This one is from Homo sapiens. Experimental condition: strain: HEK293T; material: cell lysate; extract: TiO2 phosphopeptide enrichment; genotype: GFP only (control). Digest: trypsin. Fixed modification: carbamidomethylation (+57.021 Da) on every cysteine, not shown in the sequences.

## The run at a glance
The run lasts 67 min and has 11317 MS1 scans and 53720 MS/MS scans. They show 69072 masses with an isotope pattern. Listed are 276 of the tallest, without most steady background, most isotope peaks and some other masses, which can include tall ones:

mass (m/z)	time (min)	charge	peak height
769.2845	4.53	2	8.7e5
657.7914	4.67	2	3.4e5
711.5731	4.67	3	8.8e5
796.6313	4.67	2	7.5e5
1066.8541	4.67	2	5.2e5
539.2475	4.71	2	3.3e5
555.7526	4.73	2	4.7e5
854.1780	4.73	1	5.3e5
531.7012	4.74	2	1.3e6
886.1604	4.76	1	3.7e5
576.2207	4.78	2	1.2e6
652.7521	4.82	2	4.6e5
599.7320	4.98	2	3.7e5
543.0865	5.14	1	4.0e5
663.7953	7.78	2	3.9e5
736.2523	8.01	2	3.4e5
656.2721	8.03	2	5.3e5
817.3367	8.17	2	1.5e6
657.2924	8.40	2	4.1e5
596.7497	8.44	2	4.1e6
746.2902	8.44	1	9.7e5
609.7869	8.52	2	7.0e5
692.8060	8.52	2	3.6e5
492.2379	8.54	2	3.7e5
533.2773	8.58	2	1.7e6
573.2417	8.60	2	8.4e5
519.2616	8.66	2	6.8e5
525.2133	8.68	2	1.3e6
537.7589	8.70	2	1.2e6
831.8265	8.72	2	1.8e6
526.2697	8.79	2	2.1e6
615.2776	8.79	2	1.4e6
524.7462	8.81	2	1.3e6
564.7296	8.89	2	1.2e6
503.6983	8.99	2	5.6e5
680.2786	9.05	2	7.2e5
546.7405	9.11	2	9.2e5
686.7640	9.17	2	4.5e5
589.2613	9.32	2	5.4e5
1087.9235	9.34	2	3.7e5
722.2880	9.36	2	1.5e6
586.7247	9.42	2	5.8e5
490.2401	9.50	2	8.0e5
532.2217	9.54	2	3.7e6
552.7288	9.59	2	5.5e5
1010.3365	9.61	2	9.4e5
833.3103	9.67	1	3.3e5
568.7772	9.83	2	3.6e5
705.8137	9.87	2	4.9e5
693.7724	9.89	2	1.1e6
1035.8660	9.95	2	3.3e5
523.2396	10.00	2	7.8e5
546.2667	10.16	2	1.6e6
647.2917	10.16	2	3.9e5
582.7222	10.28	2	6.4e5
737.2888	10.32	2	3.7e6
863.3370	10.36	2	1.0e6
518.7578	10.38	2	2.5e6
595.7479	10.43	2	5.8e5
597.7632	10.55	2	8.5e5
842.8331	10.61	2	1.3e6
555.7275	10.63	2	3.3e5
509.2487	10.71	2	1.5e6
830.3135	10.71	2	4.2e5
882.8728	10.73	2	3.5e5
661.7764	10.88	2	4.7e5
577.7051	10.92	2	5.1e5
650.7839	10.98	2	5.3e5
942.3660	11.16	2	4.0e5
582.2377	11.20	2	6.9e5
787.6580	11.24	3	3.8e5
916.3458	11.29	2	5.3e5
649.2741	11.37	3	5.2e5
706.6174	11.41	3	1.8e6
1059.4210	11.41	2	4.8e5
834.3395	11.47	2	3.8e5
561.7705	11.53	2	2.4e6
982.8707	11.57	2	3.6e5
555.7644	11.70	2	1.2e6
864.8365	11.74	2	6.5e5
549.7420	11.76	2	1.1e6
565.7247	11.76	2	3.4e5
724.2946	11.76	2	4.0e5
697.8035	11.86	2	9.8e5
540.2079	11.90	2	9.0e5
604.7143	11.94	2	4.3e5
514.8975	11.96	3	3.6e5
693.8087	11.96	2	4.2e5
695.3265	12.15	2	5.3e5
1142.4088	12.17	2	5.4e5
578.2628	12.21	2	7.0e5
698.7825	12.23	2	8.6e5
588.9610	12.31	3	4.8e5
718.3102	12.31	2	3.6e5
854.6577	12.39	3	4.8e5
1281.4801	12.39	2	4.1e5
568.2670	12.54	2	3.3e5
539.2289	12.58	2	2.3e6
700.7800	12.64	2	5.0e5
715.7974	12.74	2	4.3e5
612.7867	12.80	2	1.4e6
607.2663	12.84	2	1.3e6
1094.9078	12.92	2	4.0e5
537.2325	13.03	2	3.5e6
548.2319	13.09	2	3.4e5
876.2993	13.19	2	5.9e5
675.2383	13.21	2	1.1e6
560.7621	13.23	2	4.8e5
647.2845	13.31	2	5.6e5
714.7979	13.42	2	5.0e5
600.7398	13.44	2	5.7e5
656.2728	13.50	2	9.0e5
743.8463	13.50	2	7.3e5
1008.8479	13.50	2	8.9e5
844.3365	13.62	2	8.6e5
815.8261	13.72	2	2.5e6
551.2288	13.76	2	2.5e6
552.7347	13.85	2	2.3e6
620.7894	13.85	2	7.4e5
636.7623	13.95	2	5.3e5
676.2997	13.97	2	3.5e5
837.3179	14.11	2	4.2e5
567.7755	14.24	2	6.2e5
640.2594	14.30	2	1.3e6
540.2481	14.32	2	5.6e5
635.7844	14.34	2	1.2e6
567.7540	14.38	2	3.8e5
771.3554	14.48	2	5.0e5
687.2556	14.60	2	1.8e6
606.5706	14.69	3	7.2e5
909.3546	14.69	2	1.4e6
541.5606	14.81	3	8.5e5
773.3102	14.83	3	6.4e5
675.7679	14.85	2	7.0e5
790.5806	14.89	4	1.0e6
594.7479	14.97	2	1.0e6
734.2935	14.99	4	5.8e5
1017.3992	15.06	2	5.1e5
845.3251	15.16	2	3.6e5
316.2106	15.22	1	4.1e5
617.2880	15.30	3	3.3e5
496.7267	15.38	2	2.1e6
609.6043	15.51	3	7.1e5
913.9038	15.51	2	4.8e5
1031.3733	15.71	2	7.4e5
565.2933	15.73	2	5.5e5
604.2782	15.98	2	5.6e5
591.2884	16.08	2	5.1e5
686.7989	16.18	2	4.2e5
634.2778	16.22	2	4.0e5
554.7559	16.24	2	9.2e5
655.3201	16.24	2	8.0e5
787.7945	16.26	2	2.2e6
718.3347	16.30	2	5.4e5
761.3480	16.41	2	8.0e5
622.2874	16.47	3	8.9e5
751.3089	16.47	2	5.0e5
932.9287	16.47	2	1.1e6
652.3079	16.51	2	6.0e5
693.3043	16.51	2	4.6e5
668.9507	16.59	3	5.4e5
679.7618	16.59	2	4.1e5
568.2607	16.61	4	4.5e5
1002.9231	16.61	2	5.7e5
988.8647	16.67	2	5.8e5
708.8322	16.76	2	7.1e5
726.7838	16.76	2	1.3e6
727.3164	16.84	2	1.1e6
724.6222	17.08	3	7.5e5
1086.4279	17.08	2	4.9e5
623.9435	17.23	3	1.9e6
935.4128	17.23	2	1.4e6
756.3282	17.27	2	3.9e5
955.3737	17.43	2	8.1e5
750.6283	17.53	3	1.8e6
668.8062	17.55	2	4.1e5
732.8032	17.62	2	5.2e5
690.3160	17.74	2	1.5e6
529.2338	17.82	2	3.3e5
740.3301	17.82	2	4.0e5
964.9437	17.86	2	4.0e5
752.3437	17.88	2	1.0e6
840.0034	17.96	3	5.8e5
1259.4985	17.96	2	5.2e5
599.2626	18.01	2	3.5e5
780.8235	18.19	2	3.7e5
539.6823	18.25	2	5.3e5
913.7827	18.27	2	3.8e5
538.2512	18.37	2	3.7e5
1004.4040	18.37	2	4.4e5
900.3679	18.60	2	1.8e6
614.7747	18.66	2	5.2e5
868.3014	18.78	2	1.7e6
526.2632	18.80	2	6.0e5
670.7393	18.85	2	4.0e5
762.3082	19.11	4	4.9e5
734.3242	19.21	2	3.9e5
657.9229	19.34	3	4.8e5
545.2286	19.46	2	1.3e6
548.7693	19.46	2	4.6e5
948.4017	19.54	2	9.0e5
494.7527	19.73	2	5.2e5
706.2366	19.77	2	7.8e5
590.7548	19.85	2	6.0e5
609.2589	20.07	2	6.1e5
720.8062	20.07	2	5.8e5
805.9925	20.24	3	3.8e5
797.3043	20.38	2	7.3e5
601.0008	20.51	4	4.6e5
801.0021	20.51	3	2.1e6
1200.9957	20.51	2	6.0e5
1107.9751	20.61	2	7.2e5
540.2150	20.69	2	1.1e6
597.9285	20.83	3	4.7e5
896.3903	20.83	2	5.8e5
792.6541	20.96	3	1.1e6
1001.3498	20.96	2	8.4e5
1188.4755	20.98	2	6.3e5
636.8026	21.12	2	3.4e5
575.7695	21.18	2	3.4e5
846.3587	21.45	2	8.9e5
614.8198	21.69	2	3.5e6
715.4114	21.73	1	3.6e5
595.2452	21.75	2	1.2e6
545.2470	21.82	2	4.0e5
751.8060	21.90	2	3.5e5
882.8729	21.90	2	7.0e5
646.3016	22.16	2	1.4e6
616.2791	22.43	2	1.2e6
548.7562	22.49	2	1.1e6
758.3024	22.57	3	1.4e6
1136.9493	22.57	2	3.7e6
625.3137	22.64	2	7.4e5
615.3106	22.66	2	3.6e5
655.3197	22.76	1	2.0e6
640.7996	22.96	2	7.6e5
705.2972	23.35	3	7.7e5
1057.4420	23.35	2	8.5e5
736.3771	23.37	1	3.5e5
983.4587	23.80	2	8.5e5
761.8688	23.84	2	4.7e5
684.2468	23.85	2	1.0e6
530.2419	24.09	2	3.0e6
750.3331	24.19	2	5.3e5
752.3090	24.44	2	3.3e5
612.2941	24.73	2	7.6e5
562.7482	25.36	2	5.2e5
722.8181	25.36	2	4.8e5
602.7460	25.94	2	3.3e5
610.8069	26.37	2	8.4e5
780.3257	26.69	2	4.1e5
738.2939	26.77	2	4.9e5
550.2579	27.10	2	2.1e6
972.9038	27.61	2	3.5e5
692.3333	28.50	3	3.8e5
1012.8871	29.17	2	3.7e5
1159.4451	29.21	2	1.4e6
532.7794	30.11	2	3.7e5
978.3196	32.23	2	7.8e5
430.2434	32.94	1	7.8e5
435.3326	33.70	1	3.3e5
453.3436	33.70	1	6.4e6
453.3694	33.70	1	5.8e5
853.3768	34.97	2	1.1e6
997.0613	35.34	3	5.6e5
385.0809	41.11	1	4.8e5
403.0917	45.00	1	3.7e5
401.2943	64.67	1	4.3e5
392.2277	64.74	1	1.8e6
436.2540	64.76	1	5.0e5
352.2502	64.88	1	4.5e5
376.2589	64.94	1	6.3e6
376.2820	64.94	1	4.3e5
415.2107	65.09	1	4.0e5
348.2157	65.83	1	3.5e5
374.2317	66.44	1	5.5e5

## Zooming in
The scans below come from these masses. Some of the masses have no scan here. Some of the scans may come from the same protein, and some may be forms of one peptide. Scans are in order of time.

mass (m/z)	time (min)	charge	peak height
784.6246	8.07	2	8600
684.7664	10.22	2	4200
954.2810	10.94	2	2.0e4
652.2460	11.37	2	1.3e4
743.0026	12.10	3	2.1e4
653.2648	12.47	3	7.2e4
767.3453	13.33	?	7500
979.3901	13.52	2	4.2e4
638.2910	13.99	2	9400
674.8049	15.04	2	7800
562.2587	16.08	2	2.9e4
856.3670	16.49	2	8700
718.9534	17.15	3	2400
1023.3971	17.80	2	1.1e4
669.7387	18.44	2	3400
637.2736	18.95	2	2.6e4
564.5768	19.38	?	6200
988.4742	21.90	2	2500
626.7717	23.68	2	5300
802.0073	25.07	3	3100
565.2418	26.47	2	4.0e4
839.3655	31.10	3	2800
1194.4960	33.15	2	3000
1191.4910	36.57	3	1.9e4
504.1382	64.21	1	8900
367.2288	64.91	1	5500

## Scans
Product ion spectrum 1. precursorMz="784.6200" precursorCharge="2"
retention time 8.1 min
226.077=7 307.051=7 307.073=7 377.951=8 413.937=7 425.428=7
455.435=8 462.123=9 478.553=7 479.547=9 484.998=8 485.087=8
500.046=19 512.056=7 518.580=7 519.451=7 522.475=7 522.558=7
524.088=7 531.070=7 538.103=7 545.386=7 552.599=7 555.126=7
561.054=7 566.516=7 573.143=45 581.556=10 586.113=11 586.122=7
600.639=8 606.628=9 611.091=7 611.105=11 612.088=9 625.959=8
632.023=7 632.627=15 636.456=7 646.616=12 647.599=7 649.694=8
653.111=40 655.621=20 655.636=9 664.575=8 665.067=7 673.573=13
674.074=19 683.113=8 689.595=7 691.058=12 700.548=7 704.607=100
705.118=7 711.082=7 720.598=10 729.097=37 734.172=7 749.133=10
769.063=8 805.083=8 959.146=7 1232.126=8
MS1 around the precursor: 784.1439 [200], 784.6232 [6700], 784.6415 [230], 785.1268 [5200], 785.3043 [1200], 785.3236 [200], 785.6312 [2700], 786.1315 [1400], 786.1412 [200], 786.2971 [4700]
Annotation: none made
Rank 1: no peptide assigned

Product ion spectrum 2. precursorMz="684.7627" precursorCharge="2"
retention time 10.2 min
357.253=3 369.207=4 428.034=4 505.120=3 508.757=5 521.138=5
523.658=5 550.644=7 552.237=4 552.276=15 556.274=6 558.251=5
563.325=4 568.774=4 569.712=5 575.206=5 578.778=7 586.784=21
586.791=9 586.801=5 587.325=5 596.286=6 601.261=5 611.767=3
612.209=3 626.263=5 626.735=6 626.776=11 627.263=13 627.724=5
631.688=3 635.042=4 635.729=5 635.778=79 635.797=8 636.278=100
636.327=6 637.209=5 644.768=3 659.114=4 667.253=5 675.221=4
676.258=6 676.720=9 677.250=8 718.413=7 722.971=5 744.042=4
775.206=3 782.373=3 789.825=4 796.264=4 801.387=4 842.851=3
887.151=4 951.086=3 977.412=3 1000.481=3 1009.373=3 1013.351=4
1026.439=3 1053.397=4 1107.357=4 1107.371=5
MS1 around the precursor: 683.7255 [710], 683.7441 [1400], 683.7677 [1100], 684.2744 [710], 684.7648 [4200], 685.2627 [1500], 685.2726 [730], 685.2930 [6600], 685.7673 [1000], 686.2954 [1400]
Annotation: y6 = 718.41 | y10++ = 601.26 | y9-H3PO4++ = 508.76 | y10-H3PO4++ = 552.28 | b7-H3PO4 = 796.26 | parent-H3PO4++ = 635.78 | parent-NH3++ = 676.26 | parent-H3PO4++ isotope = 636.28
Rank 1: S[+79.9663]SNS[+79.9663]DRSTNLK
Confidence: 65%
Not ruled out: S[+79.9663]SNSDRS[+79.9663]TNLK, probability 10%; S[+79.9663]S[+79.9663]NSDRSTNLK, probability 10%

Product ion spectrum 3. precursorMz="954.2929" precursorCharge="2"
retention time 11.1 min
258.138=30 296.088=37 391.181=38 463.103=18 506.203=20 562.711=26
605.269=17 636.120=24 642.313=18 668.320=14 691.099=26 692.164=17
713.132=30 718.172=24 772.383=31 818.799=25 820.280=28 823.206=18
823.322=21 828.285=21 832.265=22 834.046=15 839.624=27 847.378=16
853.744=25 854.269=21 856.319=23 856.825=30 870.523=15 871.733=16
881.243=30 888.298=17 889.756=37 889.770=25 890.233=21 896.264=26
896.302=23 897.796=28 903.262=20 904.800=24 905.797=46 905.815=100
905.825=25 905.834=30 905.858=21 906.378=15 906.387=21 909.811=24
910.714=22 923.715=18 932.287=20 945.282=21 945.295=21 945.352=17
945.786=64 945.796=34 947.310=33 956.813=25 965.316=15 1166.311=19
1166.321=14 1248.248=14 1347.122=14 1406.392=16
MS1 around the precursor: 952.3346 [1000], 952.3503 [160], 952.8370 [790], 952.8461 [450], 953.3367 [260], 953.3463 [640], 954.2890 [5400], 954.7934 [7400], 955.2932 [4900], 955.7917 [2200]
Annotation: none made
Rank 1: unassigned

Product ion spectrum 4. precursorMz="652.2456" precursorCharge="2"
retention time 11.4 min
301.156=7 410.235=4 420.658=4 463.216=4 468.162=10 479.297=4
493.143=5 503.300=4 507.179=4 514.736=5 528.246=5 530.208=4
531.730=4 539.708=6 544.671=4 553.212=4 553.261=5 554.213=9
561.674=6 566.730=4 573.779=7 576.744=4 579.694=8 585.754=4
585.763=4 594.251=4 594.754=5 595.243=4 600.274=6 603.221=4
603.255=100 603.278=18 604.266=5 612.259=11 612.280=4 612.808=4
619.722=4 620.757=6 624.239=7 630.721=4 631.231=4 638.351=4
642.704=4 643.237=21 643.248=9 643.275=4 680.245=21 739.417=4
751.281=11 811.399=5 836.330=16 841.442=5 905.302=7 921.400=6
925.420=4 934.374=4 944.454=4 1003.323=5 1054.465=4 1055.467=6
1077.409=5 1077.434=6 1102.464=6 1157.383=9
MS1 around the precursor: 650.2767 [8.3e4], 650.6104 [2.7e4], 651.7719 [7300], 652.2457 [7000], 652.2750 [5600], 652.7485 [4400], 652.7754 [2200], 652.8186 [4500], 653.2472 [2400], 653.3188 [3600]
Annotation: y4 = 553.21 | y5 = 624.24 | y7 = 836.33 | y8 = 1003.32 | b3 = 301.16 | b4 = 468.16 | b6 = 680.25 | b7 = 751.28 | b10 = 1157.38 | b10-H3PO4++ = 530.21 | parent-H3PO4++ = 603.26 | parent-H2O++ = 643.24
Rank 1: GSRS[+79.9663]PDACMDK
Confidence: 95%

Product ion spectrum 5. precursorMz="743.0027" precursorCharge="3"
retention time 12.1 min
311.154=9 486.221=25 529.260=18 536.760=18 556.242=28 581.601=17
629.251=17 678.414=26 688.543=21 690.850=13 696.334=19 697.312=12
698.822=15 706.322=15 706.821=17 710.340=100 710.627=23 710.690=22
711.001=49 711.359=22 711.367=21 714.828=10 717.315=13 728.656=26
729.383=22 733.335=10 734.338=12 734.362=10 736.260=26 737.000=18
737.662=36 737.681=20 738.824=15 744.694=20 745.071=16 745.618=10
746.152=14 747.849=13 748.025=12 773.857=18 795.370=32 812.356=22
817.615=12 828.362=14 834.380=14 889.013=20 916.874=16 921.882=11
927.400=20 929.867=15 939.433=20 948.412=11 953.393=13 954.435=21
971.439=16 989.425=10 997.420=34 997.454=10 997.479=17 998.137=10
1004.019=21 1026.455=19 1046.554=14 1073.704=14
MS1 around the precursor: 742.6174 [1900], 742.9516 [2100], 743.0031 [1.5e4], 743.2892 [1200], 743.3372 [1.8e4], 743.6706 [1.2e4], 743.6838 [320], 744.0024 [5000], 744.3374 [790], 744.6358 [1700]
Annotation: y7 = 733.34 | y8 = 834.38 | y9 = 971.44 | y9++ = 486.22 | b12++ = 697.31 | b14++ = 812.36 | b18++ = 997.42 | b10-H3PO4++ = 529.26 | b13-H2O++ = 738.82 | parent-H3PO4+++ = 710.34 | parent-H2O+++ = 737.00
Rank 1: LTRTS[+79.9663]GETTQTHTEPTGDSK
Confidence: 25%
Not ruled out: LTRTSGET[+79.9663]TQTHTEPTGDSK, probability 15%; LTRTSGETT[+79.9663]QTHTEPTGDSK, probability 15%; LTRT[+79.9663]SGETTQTHTEPTGDSK, probability 10%

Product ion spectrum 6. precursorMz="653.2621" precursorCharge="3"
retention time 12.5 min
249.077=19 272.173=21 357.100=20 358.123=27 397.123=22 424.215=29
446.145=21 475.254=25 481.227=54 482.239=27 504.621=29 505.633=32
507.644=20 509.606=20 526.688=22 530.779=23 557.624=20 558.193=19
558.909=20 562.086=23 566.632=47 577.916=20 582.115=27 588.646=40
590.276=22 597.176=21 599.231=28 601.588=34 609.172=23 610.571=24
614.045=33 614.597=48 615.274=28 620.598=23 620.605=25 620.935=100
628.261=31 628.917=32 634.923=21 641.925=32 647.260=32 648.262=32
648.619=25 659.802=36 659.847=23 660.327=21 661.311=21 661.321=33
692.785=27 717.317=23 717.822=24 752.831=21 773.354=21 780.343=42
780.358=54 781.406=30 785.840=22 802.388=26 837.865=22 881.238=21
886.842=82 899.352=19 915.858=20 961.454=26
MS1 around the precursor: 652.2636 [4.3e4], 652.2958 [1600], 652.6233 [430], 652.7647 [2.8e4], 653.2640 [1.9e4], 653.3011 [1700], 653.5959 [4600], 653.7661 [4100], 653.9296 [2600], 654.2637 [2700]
Annotation: y5 = 475.25 | y6 = 590.28 | y7 = 661.31 | y10 = 961.45 | y10++ = 481.23 | y13++ = 659.80 | y14++ = 717.32 | y17++ = 886.84 | y18+++ = 610.57 | y16-H3PO4++ = 780.34 | y17-H3PO4++ = 837.87 | parent-H3PO4+++ = 620.60 | parent-H2O+++ = 647.26 | y14++ isotope = 717.82
Rank 1: GAGDGS[+79.9663]DEEVDGKADGAEAK
Confidence: 90%

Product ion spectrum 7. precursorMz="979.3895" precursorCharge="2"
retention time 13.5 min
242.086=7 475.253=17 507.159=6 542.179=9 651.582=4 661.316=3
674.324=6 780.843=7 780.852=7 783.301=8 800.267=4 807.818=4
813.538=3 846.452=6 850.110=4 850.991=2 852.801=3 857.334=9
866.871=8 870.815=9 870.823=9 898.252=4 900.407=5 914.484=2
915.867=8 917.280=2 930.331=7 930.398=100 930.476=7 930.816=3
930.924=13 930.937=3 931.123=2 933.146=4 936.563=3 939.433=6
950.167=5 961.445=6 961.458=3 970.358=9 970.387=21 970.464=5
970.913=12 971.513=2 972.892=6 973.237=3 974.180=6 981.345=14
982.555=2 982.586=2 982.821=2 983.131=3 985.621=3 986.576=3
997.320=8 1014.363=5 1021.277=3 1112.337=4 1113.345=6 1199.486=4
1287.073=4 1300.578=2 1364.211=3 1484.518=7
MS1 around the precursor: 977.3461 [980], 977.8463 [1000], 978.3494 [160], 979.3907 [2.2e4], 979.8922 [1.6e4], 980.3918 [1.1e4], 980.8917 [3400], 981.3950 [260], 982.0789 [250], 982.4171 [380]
The same neutral mass as scan 6, in a different charge state. Recurring here: that scan's y5, y7 and y10.
Annotation: y5 = 475.25 | y7 = 661.32 | y10 = 961.46 | b9 = 898.25 | b10 = 997.32 | b11 = 1112.34 | b18++ = 870.82 | b7-H3PO4 = 542.18 | b9-H3PO4 = 800.27 | b11-H3PO4 = 1014.36 | b13-H3PO4 = 1199.49 | b19-H3PO4++ = 857.33 | parent-H3PO4++ = 930.40 | parent-H2O++ = 970.39
Rank 1: GAGDGS[+79.9663]DEEVDGKADGAEAK
Confidence: 75%

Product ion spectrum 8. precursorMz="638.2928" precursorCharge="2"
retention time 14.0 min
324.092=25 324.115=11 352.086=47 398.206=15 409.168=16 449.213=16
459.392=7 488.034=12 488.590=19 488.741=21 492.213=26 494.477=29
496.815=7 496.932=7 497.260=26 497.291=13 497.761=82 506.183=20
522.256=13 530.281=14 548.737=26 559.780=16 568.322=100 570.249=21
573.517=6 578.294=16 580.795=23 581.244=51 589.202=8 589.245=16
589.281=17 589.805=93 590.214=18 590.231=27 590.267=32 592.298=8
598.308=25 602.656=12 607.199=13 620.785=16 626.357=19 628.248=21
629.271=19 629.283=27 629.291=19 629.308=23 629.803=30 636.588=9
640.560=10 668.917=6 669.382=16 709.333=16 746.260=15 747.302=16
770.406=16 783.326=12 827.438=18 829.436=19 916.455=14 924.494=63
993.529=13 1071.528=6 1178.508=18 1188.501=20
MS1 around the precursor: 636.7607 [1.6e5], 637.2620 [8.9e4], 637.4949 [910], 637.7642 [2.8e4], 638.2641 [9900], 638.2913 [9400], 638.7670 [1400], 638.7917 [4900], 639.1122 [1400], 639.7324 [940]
Annotation: y5 = 568.32 | y7 = 770.41 | y8 = 827.44 | y9 = 924.49 | y11 = 1178.51 | b3 = 352.09 | y10-H3PO4 = 993.53 | y10-H3PO4++ = 497.26 | y11-NH3++ = 581.24 | b6-H2O = 589.20 | a3 = 324.09 | parent-H2O++ = 629.28
Rank 1: PSS[+79.9663]PGTTPPQAR
Confidence: 55%

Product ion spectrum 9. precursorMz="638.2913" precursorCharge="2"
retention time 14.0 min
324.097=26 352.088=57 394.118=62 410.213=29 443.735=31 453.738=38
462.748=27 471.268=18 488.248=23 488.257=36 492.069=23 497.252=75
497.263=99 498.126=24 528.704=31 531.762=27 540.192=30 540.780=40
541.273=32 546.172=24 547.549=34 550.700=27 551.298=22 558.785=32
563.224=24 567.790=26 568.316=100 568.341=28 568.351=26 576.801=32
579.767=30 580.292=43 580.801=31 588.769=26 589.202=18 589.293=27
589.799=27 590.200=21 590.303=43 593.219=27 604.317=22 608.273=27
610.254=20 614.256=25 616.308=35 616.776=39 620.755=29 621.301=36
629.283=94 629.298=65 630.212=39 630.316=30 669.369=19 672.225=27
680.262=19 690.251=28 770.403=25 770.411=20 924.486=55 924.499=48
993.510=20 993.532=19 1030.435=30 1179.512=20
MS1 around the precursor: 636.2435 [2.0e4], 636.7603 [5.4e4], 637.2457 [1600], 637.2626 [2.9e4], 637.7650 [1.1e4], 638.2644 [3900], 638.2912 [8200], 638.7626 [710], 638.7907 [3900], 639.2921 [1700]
Annotation: y4 = 471.27 | y5 = 568.32 | y6 = 669.37 | y7 = 770.41 | y9 = 924.49 | y9++ = 462.75 | b3 = 352.09 | b10 = 1030.44 | y5-NH3 = 551.30 | y9-H2O++ = 453.74 | y10-H3PO4 = 993.51 | y10-H3PO4++ = 497.26 | y11-H3PO4++ = 540.78 | b6-H2O = 589.20 | b7-H2O = 690.25 | a3 = 324.10 | parent-H3PO4++ = 589.29 | parent-H2O++ = 629.28 | parent-H3PO4++ isotope = 589.80
Rank 1: PSS[+79.9663]PGTTPPQAR
Confidence: 95%

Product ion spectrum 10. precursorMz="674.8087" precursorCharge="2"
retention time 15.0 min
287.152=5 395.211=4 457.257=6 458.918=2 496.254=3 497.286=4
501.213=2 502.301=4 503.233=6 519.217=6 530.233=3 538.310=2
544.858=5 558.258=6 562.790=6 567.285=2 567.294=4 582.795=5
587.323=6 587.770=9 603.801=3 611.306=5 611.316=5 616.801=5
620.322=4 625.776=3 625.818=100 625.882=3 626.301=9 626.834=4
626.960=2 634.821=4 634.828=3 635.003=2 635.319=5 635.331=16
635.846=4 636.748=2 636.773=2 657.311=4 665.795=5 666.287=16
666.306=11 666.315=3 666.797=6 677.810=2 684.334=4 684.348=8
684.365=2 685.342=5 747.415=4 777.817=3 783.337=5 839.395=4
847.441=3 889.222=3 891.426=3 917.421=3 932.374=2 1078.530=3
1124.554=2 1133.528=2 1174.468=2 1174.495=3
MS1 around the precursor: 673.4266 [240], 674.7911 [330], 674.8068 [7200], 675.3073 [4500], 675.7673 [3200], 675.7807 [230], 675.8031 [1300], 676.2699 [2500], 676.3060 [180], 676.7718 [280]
Annotation: y3 = 395.21 | y4 = 496.25 | y5 = 567.29 | y10++ = 587.77 | b11 = 1174.50 | b7-H3PO4 = 684.35 | parent-H3PO4++ = 625.82 | parent-H2O++ = 665.80 | parent-NH3++ = 666.29
Rank 1: SSGLRNS[+79.9663]ATGYR
Confidence: 85%

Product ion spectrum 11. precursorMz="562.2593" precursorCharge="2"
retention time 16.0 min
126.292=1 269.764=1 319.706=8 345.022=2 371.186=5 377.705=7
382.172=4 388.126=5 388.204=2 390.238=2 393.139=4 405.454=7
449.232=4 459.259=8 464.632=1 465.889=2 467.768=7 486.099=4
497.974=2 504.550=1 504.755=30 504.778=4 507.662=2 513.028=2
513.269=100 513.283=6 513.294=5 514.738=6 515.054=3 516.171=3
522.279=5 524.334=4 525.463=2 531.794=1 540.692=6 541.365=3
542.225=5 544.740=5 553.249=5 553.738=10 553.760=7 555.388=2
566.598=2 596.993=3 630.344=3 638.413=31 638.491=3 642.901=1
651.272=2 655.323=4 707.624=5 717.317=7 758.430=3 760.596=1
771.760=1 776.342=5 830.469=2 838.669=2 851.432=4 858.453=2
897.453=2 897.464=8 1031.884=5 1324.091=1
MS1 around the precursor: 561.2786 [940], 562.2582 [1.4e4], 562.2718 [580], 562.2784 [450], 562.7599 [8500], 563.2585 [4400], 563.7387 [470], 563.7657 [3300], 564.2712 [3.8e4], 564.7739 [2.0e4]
Annotation: y4 = 541.37 | y5 = 638.41 | y5++ = 319.71 | b4 = 486.10 | y4-NH3 = 524.33 | b4-H3PO4 = 388.13 | b8-H3PO4 = 851.43 | parent-H3PO4++ = 513.27 | parent-H2O++ = 553.25 | parent-NH3++ = 553.74
Rank 1: CSAS[+79.9663]PPLRR
Confidence: 75%
Not ruled out: CS[+79.9663]ASPPLRR, probability 5%

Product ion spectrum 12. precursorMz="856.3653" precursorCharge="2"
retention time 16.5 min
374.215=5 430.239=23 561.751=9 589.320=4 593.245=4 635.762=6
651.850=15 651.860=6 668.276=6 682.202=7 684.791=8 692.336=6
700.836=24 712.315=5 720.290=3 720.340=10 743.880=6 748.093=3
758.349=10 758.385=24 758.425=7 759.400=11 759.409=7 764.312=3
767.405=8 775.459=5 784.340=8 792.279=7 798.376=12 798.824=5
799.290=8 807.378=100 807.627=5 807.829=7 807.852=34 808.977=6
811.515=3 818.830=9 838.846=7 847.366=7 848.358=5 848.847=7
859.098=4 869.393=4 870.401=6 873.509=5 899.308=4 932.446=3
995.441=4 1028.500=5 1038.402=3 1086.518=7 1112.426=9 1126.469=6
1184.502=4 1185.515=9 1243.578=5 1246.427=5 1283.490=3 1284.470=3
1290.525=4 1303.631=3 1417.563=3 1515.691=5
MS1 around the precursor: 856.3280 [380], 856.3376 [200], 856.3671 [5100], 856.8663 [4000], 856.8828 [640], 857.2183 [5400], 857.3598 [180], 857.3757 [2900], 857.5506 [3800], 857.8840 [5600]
Annotation: y4 = 430.24 | y6 = 668.28 | y12 = 1303.63 | y13++ = 700.84 | y14++ = 784.34 | y5-H2O = 593.25 | y13-H3PO4++ = 651.85 | y13-NH3++ = 692.34 | b12-H3PO4 = 1184.50 | parent-H3PO4++ = 807.38 | parent-H2O++ = 847.37
Rank 1: GSS[+79.9663]PGPRPVEGT[+79.9663]PASR
Confidence: 85%

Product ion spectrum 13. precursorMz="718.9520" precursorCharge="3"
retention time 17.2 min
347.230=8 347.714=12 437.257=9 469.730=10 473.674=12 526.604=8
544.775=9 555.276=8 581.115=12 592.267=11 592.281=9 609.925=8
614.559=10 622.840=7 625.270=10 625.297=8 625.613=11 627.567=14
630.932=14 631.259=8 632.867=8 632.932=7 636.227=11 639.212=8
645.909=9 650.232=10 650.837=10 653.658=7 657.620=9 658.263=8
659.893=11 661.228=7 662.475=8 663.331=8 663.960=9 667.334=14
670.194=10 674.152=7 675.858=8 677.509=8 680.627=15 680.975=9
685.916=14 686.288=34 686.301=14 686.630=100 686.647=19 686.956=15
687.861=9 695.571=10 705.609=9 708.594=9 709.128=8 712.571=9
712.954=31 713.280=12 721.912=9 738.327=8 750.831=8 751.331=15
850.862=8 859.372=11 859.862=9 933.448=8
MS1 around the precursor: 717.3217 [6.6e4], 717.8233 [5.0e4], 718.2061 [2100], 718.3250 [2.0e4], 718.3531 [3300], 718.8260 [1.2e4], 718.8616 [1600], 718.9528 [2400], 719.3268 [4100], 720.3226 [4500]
Annotation: y11++ = 667.33 | y12++ = 750.83 | y16+++ = 630.93 | y8-H3PO4++ = 437.26 | parent-H3PO4+++ = 686.29 | parent-H2O+++ = 712.95 | parent-NH3+++ = 713.28
Rank 1: S[+79.9663]PSSESS[+79.9663]PQHPT[+79.9663]PPARPR
Confidence: 35%
Not ruled out: SPSS[+79.9663]ESS[+79.9663]PQHPT[+79.9663]PPARPR, probability 10%; SPSSES[+79.9663]S[+79.9663]PQHPT[+79.9663]PPARPR, probability 5%

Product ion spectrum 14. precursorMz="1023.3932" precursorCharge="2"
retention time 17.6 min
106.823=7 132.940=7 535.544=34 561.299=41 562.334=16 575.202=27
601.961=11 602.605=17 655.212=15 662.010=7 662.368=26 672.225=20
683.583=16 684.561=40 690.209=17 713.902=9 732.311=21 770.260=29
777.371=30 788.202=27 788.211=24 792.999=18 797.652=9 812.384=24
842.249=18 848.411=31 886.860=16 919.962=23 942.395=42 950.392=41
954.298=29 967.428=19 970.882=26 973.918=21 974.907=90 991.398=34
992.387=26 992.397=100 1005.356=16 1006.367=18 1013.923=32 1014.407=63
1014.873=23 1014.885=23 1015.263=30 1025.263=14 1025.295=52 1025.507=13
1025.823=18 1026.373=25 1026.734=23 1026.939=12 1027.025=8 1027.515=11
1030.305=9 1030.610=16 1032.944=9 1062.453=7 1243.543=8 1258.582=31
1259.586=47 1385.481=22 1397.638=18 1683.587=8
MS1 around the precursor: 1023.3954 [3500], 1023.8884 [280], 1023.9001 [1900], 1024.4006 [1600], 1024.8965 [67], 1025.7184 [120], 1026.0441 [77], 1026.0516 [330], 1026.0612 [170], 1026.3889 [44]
Annotation: y5 = 561.30 | y7 = 777.37 | y8 = 848.41 | y12 = 1258.58 | b6 = 788.20 | b15 = 1683.59 | parent-CH4SO++ = 991.40 | parent-NH3++ = 1014.89 | y12 isotope = 1259.59
Rank 1: M[+15.9949]PCESS[+79.9663]PPESADTPTSTR
Confidence: 60%
Not ruled out: M[+15.9949]PCES[+79.9663]SPPESADTPTSTR, probability 30%

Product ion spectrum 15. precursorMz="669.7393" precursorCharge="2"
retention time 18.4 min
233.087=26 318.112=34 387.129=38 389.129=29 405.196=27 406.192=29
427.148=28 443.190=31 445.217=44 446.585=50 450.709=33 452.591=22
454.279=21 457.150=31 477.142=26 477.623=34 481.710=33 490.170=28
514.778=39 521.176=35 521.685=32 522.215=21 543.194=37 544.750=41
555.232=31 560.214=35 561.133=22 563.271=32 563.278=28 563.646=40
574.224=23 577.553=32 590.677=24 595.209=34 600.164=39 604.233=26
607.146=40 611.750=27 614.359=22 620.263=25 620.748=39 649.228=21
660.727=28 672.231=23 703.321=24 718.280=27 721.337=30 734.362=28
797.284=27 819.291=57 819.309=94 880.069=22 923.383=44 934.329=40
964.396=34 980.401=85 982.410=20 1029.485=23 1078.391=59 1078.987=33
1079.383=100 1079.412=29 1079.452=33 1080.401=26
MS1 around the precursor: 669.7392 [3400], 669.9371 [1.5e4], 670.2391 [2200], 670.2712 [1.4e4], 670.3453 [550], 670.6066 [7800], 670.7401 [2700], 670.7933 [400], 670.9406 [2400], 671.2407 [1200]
Annotation: y5 = 543.19 | y6 = 672.23 | y7 = 819.31 | y8 = 934.33 | y10 = 1078.39 | b3 = 318.11 | y5-H3PO4 = 445.22 | y7-H3PO4 = 721.34 | y9-H3PO4 = 923.38 | y10-H3PO4 = 980.40 | y11-H3PO4++ = 555.23 | y11-H2O++ = 595.21 | b4-H2O = 387.13 | b6-H2O = 649.23 | parent-H3PO4++ = 620.75 | parent-H2O++ = 660.73 | int EGSD = 389.13
Rank 1: MEGSDFESS[+79.9663]GGR
Confidence: 60%
Not ruled out: MEGSDFES[+79.9663]SGGR, probability 35%

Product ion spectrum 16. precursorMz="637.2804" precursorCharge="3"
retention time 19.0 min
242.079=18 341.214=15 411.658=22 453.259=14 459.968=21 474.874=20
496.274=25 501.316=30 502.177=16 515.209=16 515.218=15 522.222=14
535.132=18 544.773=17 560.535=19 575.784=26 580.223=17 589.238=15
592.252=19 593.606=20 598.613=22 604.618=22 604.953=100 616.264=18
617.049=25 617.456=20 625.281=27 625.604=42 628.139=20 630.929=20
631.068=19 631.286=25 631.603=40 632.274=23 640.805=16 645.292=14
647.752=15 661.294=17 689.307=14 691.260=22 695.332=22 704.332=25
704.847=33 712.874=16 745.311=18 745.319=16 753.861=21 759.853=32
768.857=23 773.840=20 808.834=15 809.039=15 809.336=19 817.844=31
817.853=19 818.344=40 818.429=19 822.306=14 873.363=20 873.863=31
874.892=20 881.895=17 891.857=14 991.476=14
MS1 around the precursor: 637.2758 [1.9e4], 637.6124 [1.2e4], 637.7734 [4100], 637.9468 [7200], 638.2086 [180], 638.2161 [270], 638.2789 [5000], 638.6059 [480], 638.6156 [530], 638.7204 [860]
Annotation: y4 = 501.32 | y8 = 991.48 | y11++ = 689.31 | y13++ = 817.84 | b6 = 822.31 | y10-H3PO4++ = 575.78 | y10-NH3++ = 616.26 | y12-H3PO4++ = 704.33 | y13-H3PO4++ = 768.86 | y13-H2O++ = 808.83 | y13-NH3++ = 809.34 | b4-H2O = 515.22 | b14-H2O++ = 873.36 | parent-H3PO4+++ = 604.62 | parent-NH3+++ = 631.60 | int QEQE = 515.21 | y13++ isotope = 818.34 | b14-H2O++ isotope = 873.86
Rank 1: FQEQECPPS[+79.9663]PEPTRK
Confidence: 98%

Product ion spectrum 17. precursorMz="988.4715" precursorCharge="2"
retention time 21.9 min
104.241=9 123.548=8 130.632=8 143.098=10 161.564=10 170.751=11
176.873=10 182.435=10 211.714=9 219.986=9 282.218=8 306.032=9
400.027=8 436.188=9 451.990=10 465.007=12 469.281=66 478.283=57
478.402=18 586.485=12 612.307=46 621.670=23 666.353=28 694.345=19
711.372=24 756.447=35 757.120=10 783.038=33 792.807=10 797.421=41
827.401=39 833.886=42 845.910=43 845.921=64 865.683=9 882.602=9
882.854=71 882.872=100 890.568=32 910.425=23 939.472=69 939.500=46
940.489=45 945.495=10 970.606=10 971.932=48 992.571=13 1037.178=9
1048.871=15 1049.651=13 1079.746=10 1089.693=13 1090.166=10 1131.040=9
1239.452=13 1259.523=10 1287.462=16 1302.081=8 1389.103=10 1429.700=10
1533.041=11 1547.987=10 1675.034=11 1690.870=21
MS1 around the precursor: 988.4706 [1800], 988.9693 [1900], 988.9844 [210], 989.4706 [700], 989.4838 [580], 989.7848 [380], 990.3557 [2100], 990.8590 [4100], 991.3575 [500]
Annotation: y4 = 469.28 | b6 = 612.31 | b7 = 711.37 | b7-NH3 = 694.35 | b9-NH3 = 910.43 | parent-H3PO4++ = 939.47
Rank 1: ASQPDLVDTPTSS[+79.9663]KPQPK
Confidence: 20%
Not ruled out: ASQPDLVDT[+79.9663]PTSSKPQPK, probability 15%; ASQPDLVDTPTS[+79.9663]SKPQPK, probability 15%; ASQPDLVDTPT[+79.9663]SSKPQPK, probability 5%

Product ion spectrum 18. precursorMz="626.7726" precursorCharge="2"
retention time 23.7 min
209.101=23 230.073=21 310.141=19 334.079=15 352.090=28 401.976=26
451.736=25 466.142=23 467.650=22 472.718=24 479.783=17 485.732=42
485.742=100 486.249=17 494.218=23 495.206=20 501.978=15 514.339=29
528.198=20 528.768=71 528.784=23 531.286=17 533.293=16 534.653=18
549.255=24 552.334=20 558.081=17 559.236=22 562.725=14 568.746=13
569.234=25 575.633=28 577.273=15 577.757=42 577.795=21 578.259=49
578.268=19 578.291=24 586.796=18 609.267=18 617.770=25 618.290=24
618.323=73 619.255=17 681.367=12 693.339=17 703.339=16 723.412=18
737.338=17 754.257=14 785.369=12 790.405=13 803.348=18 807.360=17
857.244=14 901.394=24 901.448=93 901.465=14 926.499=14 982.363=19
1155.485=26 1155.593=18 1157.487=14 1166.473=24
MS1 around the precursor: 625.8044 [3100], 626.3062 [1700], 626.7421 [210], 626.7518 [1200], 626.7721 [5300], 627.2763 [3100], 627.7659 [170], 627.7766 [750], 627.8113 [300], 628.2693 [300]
Annotation: y5 = 531.29 | y6 = 618.32 | y8 = 901.45 | y10 = 1155.49 | b3 = 352.09 | y9-H3PO4++ = 485.74 | y10-H2O++ = 569.23 | b3-H2O = 334.08 | parent-H2O++ = 617.77
Rank 1: PSS[+79.9663]PWSSTAPR
Confidence: 50%

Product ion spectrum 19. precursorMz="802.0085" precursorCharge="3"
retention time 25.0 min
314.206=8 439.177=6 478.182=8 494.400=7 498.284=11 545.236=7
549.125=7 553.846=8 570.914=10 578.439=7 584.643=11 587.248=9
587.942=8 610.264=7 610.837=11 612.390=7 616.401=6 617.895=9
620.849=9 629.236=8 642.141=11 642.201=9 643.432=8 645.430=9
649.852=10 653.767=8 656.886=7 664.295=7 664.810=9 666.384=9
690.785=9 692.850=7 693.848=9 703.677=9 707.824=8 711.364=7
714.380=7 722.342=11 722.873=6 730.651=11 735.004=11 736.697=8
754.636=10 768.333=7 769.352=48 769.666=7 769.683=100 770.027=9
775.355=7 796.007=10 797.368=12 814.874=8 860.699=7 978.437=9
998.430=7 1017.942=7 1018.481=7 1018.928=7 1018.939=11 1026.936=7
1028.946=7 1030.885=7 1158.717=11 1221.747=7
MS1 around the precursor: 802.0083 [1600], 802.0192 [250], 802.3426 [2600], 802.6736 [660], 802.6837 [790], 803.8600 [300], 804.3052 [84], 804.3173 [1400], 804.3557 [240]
Annotation: y3 = 439.18 | y10++ = 587.25 | y17++ = 998.43 | y18++ = 1026.94 | y19+++ = 730.65 | b7 = 722.34 | b12++ = 664.81 | b15++ = 814.87 | y9-H3PO4 = 978.44 | b19-H3PO4++ = 1017.94 | parent-H3PO4+++ = 769.35 | parent-H2O+++ = 796.01 | parent-H3PO4+++ isotope = 769.68
Rank 1: VDHGAEIITQS[+79.9663]PGRSS[+79.9663]VAS[+79.9663]PR
Confidence: 25%
Not ruled out: VDHGAEIITQS[+79.9663]PGRS[+79.9663]SVAS[+79.9663]PR, probability 25%

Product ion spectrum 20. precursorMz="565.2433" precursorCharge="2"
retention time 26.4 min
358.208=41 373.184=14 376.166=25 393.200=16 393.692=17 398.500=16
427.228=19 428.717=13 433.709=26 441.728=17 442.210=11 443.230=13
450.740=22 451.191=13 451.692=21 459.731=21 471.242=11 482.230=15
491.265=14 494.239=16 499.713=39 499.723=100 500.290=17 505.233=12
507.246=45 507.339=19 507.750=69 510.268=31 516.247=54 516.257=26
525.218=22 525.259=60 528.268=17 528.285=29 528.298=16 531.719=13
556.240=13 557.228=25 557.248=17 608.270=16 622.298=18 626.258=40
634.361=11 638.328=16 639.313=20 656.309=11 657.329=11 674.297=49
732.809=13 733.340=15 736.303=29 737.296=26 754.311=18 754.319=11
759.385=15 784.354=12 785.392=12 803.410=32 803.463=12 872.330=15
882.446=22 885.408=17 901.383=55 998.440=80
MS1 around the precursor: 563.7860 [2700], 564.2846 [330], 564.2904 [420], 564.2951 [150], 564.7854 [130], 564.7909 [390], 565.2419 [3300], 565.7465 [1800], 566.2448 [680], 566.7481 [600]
Annotation: y4 = 358.21 | y6 = 626.26 | y7 = 754.31 | y8 = 901.38 | y8++ = 451.19 | y9 = 998.44 | y9++ = 499.72 | b3 = 376.17 | y5-H3PO4 = 427.23 | y6-H3PO4 = 528.29 | y7-H2O = 736.30 | y7-NH3 = 737.30 | y8-H3PO4 = 803.41 | y9-H3PO4++ = 450.74 | b6-H3PO4 = 674.30 | b9-H3PO4 = 885.41 | parent-H3PO4++ = 516.26 | parent-H2O++ = 556.24 | int PFQ = 373.18
Rank 1: MPFQTS[+79.9663]PGGK
Confidence: 98%

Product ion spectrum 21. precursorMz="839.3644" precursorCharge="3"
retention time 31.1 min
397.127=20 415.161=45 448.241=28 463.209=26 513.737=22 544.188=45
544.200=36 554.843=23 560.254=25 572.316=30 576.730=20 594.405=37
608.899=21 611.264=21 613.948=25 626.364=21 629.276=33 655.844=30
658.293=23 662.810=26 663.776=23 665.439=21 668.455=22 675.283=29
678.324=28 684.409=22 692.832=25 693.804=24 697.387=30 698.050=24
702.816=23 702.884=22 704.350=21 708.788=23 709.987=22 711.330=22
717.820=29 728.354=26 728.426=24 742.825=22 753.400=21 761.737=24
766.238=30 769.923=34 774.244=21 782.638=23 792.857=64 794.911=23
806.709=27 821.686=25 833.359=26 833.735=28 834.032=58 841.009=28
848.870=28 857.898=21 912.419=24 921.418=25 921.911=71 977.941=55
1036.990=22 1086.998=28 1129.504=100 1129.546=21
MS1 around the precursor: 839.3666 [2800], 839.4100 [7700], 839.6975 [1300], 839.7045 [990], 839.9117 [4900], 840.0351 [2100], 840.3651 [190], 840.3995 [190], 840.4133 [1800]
Annotation: y5 = 572.32 | y8++ = 463.21 | y9++ = 513.74 | y14++ = 792.86 | y16++ = 921.42 | y17++ = 977.94 | y20++ = 1129.50 | b6 = 675.28 | y16-H2O++ = 912.42 | y19-H3PO4++ = 1036.99 | b5-H2O = 544.19 | parent-H3PO4+++ = 806.71 | parent-H2O+++ = 833.36
Rank 1: EESSELEQPFAQDTS[+79.9663]SVGPDRK
Confidence: 45%
Not ruled out: EESSELEQPFAQDTSS[+79.9663]VGPDRK, probability 30%; EESSELEQPFAQDT[+79.9663]SSVGPDRK, probability 15%

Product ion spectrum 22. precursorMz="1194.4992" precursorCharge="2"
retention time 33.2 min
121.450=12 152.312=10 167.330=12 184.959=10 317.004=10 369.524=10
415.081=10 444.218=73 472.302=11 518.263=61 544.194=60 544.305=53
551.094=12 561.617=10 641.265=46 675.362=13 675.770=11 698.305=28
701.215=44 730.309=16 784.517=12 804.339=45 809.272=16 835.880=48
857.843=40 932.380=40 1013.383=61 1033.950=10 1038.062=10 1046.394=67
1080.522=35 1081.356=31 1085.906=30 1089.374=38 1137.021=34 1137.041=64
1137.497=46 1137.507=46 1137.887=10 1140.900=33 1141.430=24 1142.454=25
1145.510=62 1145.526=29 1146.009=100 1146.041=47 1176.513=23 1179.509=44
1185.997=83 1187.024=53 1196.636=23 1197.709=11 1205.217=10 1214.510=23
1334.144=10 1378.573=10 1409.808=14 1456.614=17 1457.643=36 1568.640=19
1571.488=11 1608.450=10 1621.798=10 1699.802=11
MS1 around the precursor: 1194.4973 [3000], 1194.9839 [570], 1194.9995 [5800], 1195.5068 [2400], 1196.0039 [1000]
Annotation: y4 = 444.22 | y9 = 1013.38 | y10 = 1141.43 | y13 = 1456.61 | b7 = 804.34 | b8 = 932.38 | b10 = 1176.51 | b5-H2O = 544.19 | parent-H3PO4++ = 1145.51 | parent-NH3++ = 1186.00 | parent-H3PO4++ isotope = 1146.01
Rank 1: EESSELEQPFAQDTS[+79.9663]SVGPDR
Confidence: 50%
Not ruled out: EESSELEQPFAQDTSS[+79.9663]VGPDR, probability 25%; EESSELEQPFAQDT[+79.9663]SSVGPDR, probability 15%

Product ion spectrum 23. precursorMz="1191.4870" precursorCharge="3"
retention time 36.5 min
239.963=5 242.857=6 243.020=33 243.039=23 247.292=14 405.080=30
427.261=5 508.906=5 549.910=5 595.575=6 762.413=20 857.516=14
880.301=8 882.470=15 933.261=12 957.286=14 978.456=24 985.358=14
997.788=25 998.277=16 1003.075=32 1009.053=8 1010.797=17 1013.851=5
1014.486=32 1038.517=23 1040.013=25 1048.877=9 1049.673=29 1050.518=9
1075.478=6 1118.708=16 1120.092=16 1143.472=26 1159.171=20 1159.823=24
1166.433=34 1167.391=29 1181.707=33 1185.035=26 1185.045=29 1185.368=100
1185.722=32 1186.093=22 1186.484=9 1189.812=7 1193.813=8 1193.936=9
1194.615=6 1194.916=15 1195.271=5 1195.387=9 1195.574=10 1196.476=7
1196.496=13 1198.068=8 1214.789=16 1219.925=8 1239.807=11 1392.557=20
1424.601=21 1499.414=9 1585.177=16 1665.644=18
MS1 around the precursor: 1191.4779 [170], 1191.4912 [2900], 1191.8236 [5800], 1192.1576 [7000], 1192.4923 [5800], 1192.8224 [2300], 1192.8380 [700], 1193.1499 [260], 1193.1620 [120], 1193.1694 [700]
Annotation: none made
Rank 1: unidentified

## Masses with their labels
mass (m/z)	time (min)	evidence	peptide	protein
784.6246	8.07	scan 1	no label	-
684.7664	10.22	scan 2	S[+79.9663]SNS[+79.9663]DRSTNLK (site uncertain)	SAFB
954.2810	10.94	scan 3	no label	-
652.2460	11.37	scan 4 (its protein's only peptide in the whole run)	GSRS[+79.9663]PDACMDK	BDP1 (rests on one peptide)
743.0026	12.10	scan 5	LTRTS[+79.9663]GETTQTHTEPTGDSK (only a guess)	MKI67, if the peptide is right
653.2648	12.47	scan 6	GAGDGS[+79.9663]DEEVDGKADGAEAK	MYH9
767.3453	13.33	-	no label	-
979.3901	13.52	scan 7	GAGDGS[+79.9663]DEEVDGKADGAEAK (uncertain)	MYH9, if the peptide is right
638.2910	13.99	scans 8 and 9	PSS[+79.9663]PGTTPPQAR	CHAF1B
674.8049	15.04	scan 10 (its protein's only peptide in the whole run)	SSGLRNS[+79.9663]ATGYR	LNPEP (rests on one peptide)
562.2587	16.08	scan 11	CSAS[+79.9663]PPLRR (uncertain)	MKI67, if the peptide is right
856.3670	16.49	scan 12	GSS[+79.9663]PGPRPVEGT[+79.9663]PASR	CHAF1B
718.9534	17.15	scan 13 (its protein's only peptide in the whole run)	S[+79.9663]PSSESS[+79.9663]PQHPT[+79.9663]PPARPR (only a guess)	MAP2K7, if the peptide is right (rests on one peptide)
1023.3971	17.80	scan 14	M[+15.9949]PCESS[+79.9663]PPESADTPTSTR (site uncertain)	MKI67
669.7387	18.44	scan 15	MEGSDFESS[+79.9663]GGR (site uncertain)	ING5
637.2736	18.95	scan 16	FQEQECPPS[+79.9663]PEPTRK	RRAS2
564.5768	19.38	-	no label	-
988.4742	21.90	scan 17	ASQPDLVDTPTSS[+79.9663]KPQPK (only a guess)	MKI67, if the peptide is right
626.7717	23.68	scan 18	PSS[+79.9663]PWSSTAPR (only a guess)	TNRC6B, if the peptide is right
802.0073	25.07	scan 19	VDHGAEIITQS[+79.9663]PGRSS[+79.9663]VAS[+79.9663]PR (only a guess)	MAP2, if the peptide is right
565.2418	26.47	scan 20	MPFQTS[+79.9663]PGGK	MECP2
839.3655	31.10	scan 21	EESSELEQPFAQDTS[+79.9663]SVGPDRK (site uncertain)	SAFB (or a close relative)
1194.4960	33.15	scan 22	EESSELEQPFAQDTS[+79.9663]SVGPDR (site uncertain)	SAFB (or a close relative)
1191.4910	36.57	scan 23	no label	-
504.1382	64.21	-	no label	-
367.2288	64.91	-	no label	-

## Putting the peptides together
- Scans 2, 21 and 22: 3 peptides of Scaffold attachment factor B1 (SAFB, Q15424). These scans cover residues 232-253 and 504-514 of its 915 residues. 2 of the peptides could also come from a close relative.
- Scans 9 and 12: 2 peptides of Chromatin assembly factor 1 subunit B (CHAF1B, Q13112). These scans cover residues 408-423 and 427-438 of its 559 residues. Scan 8 may belong here too.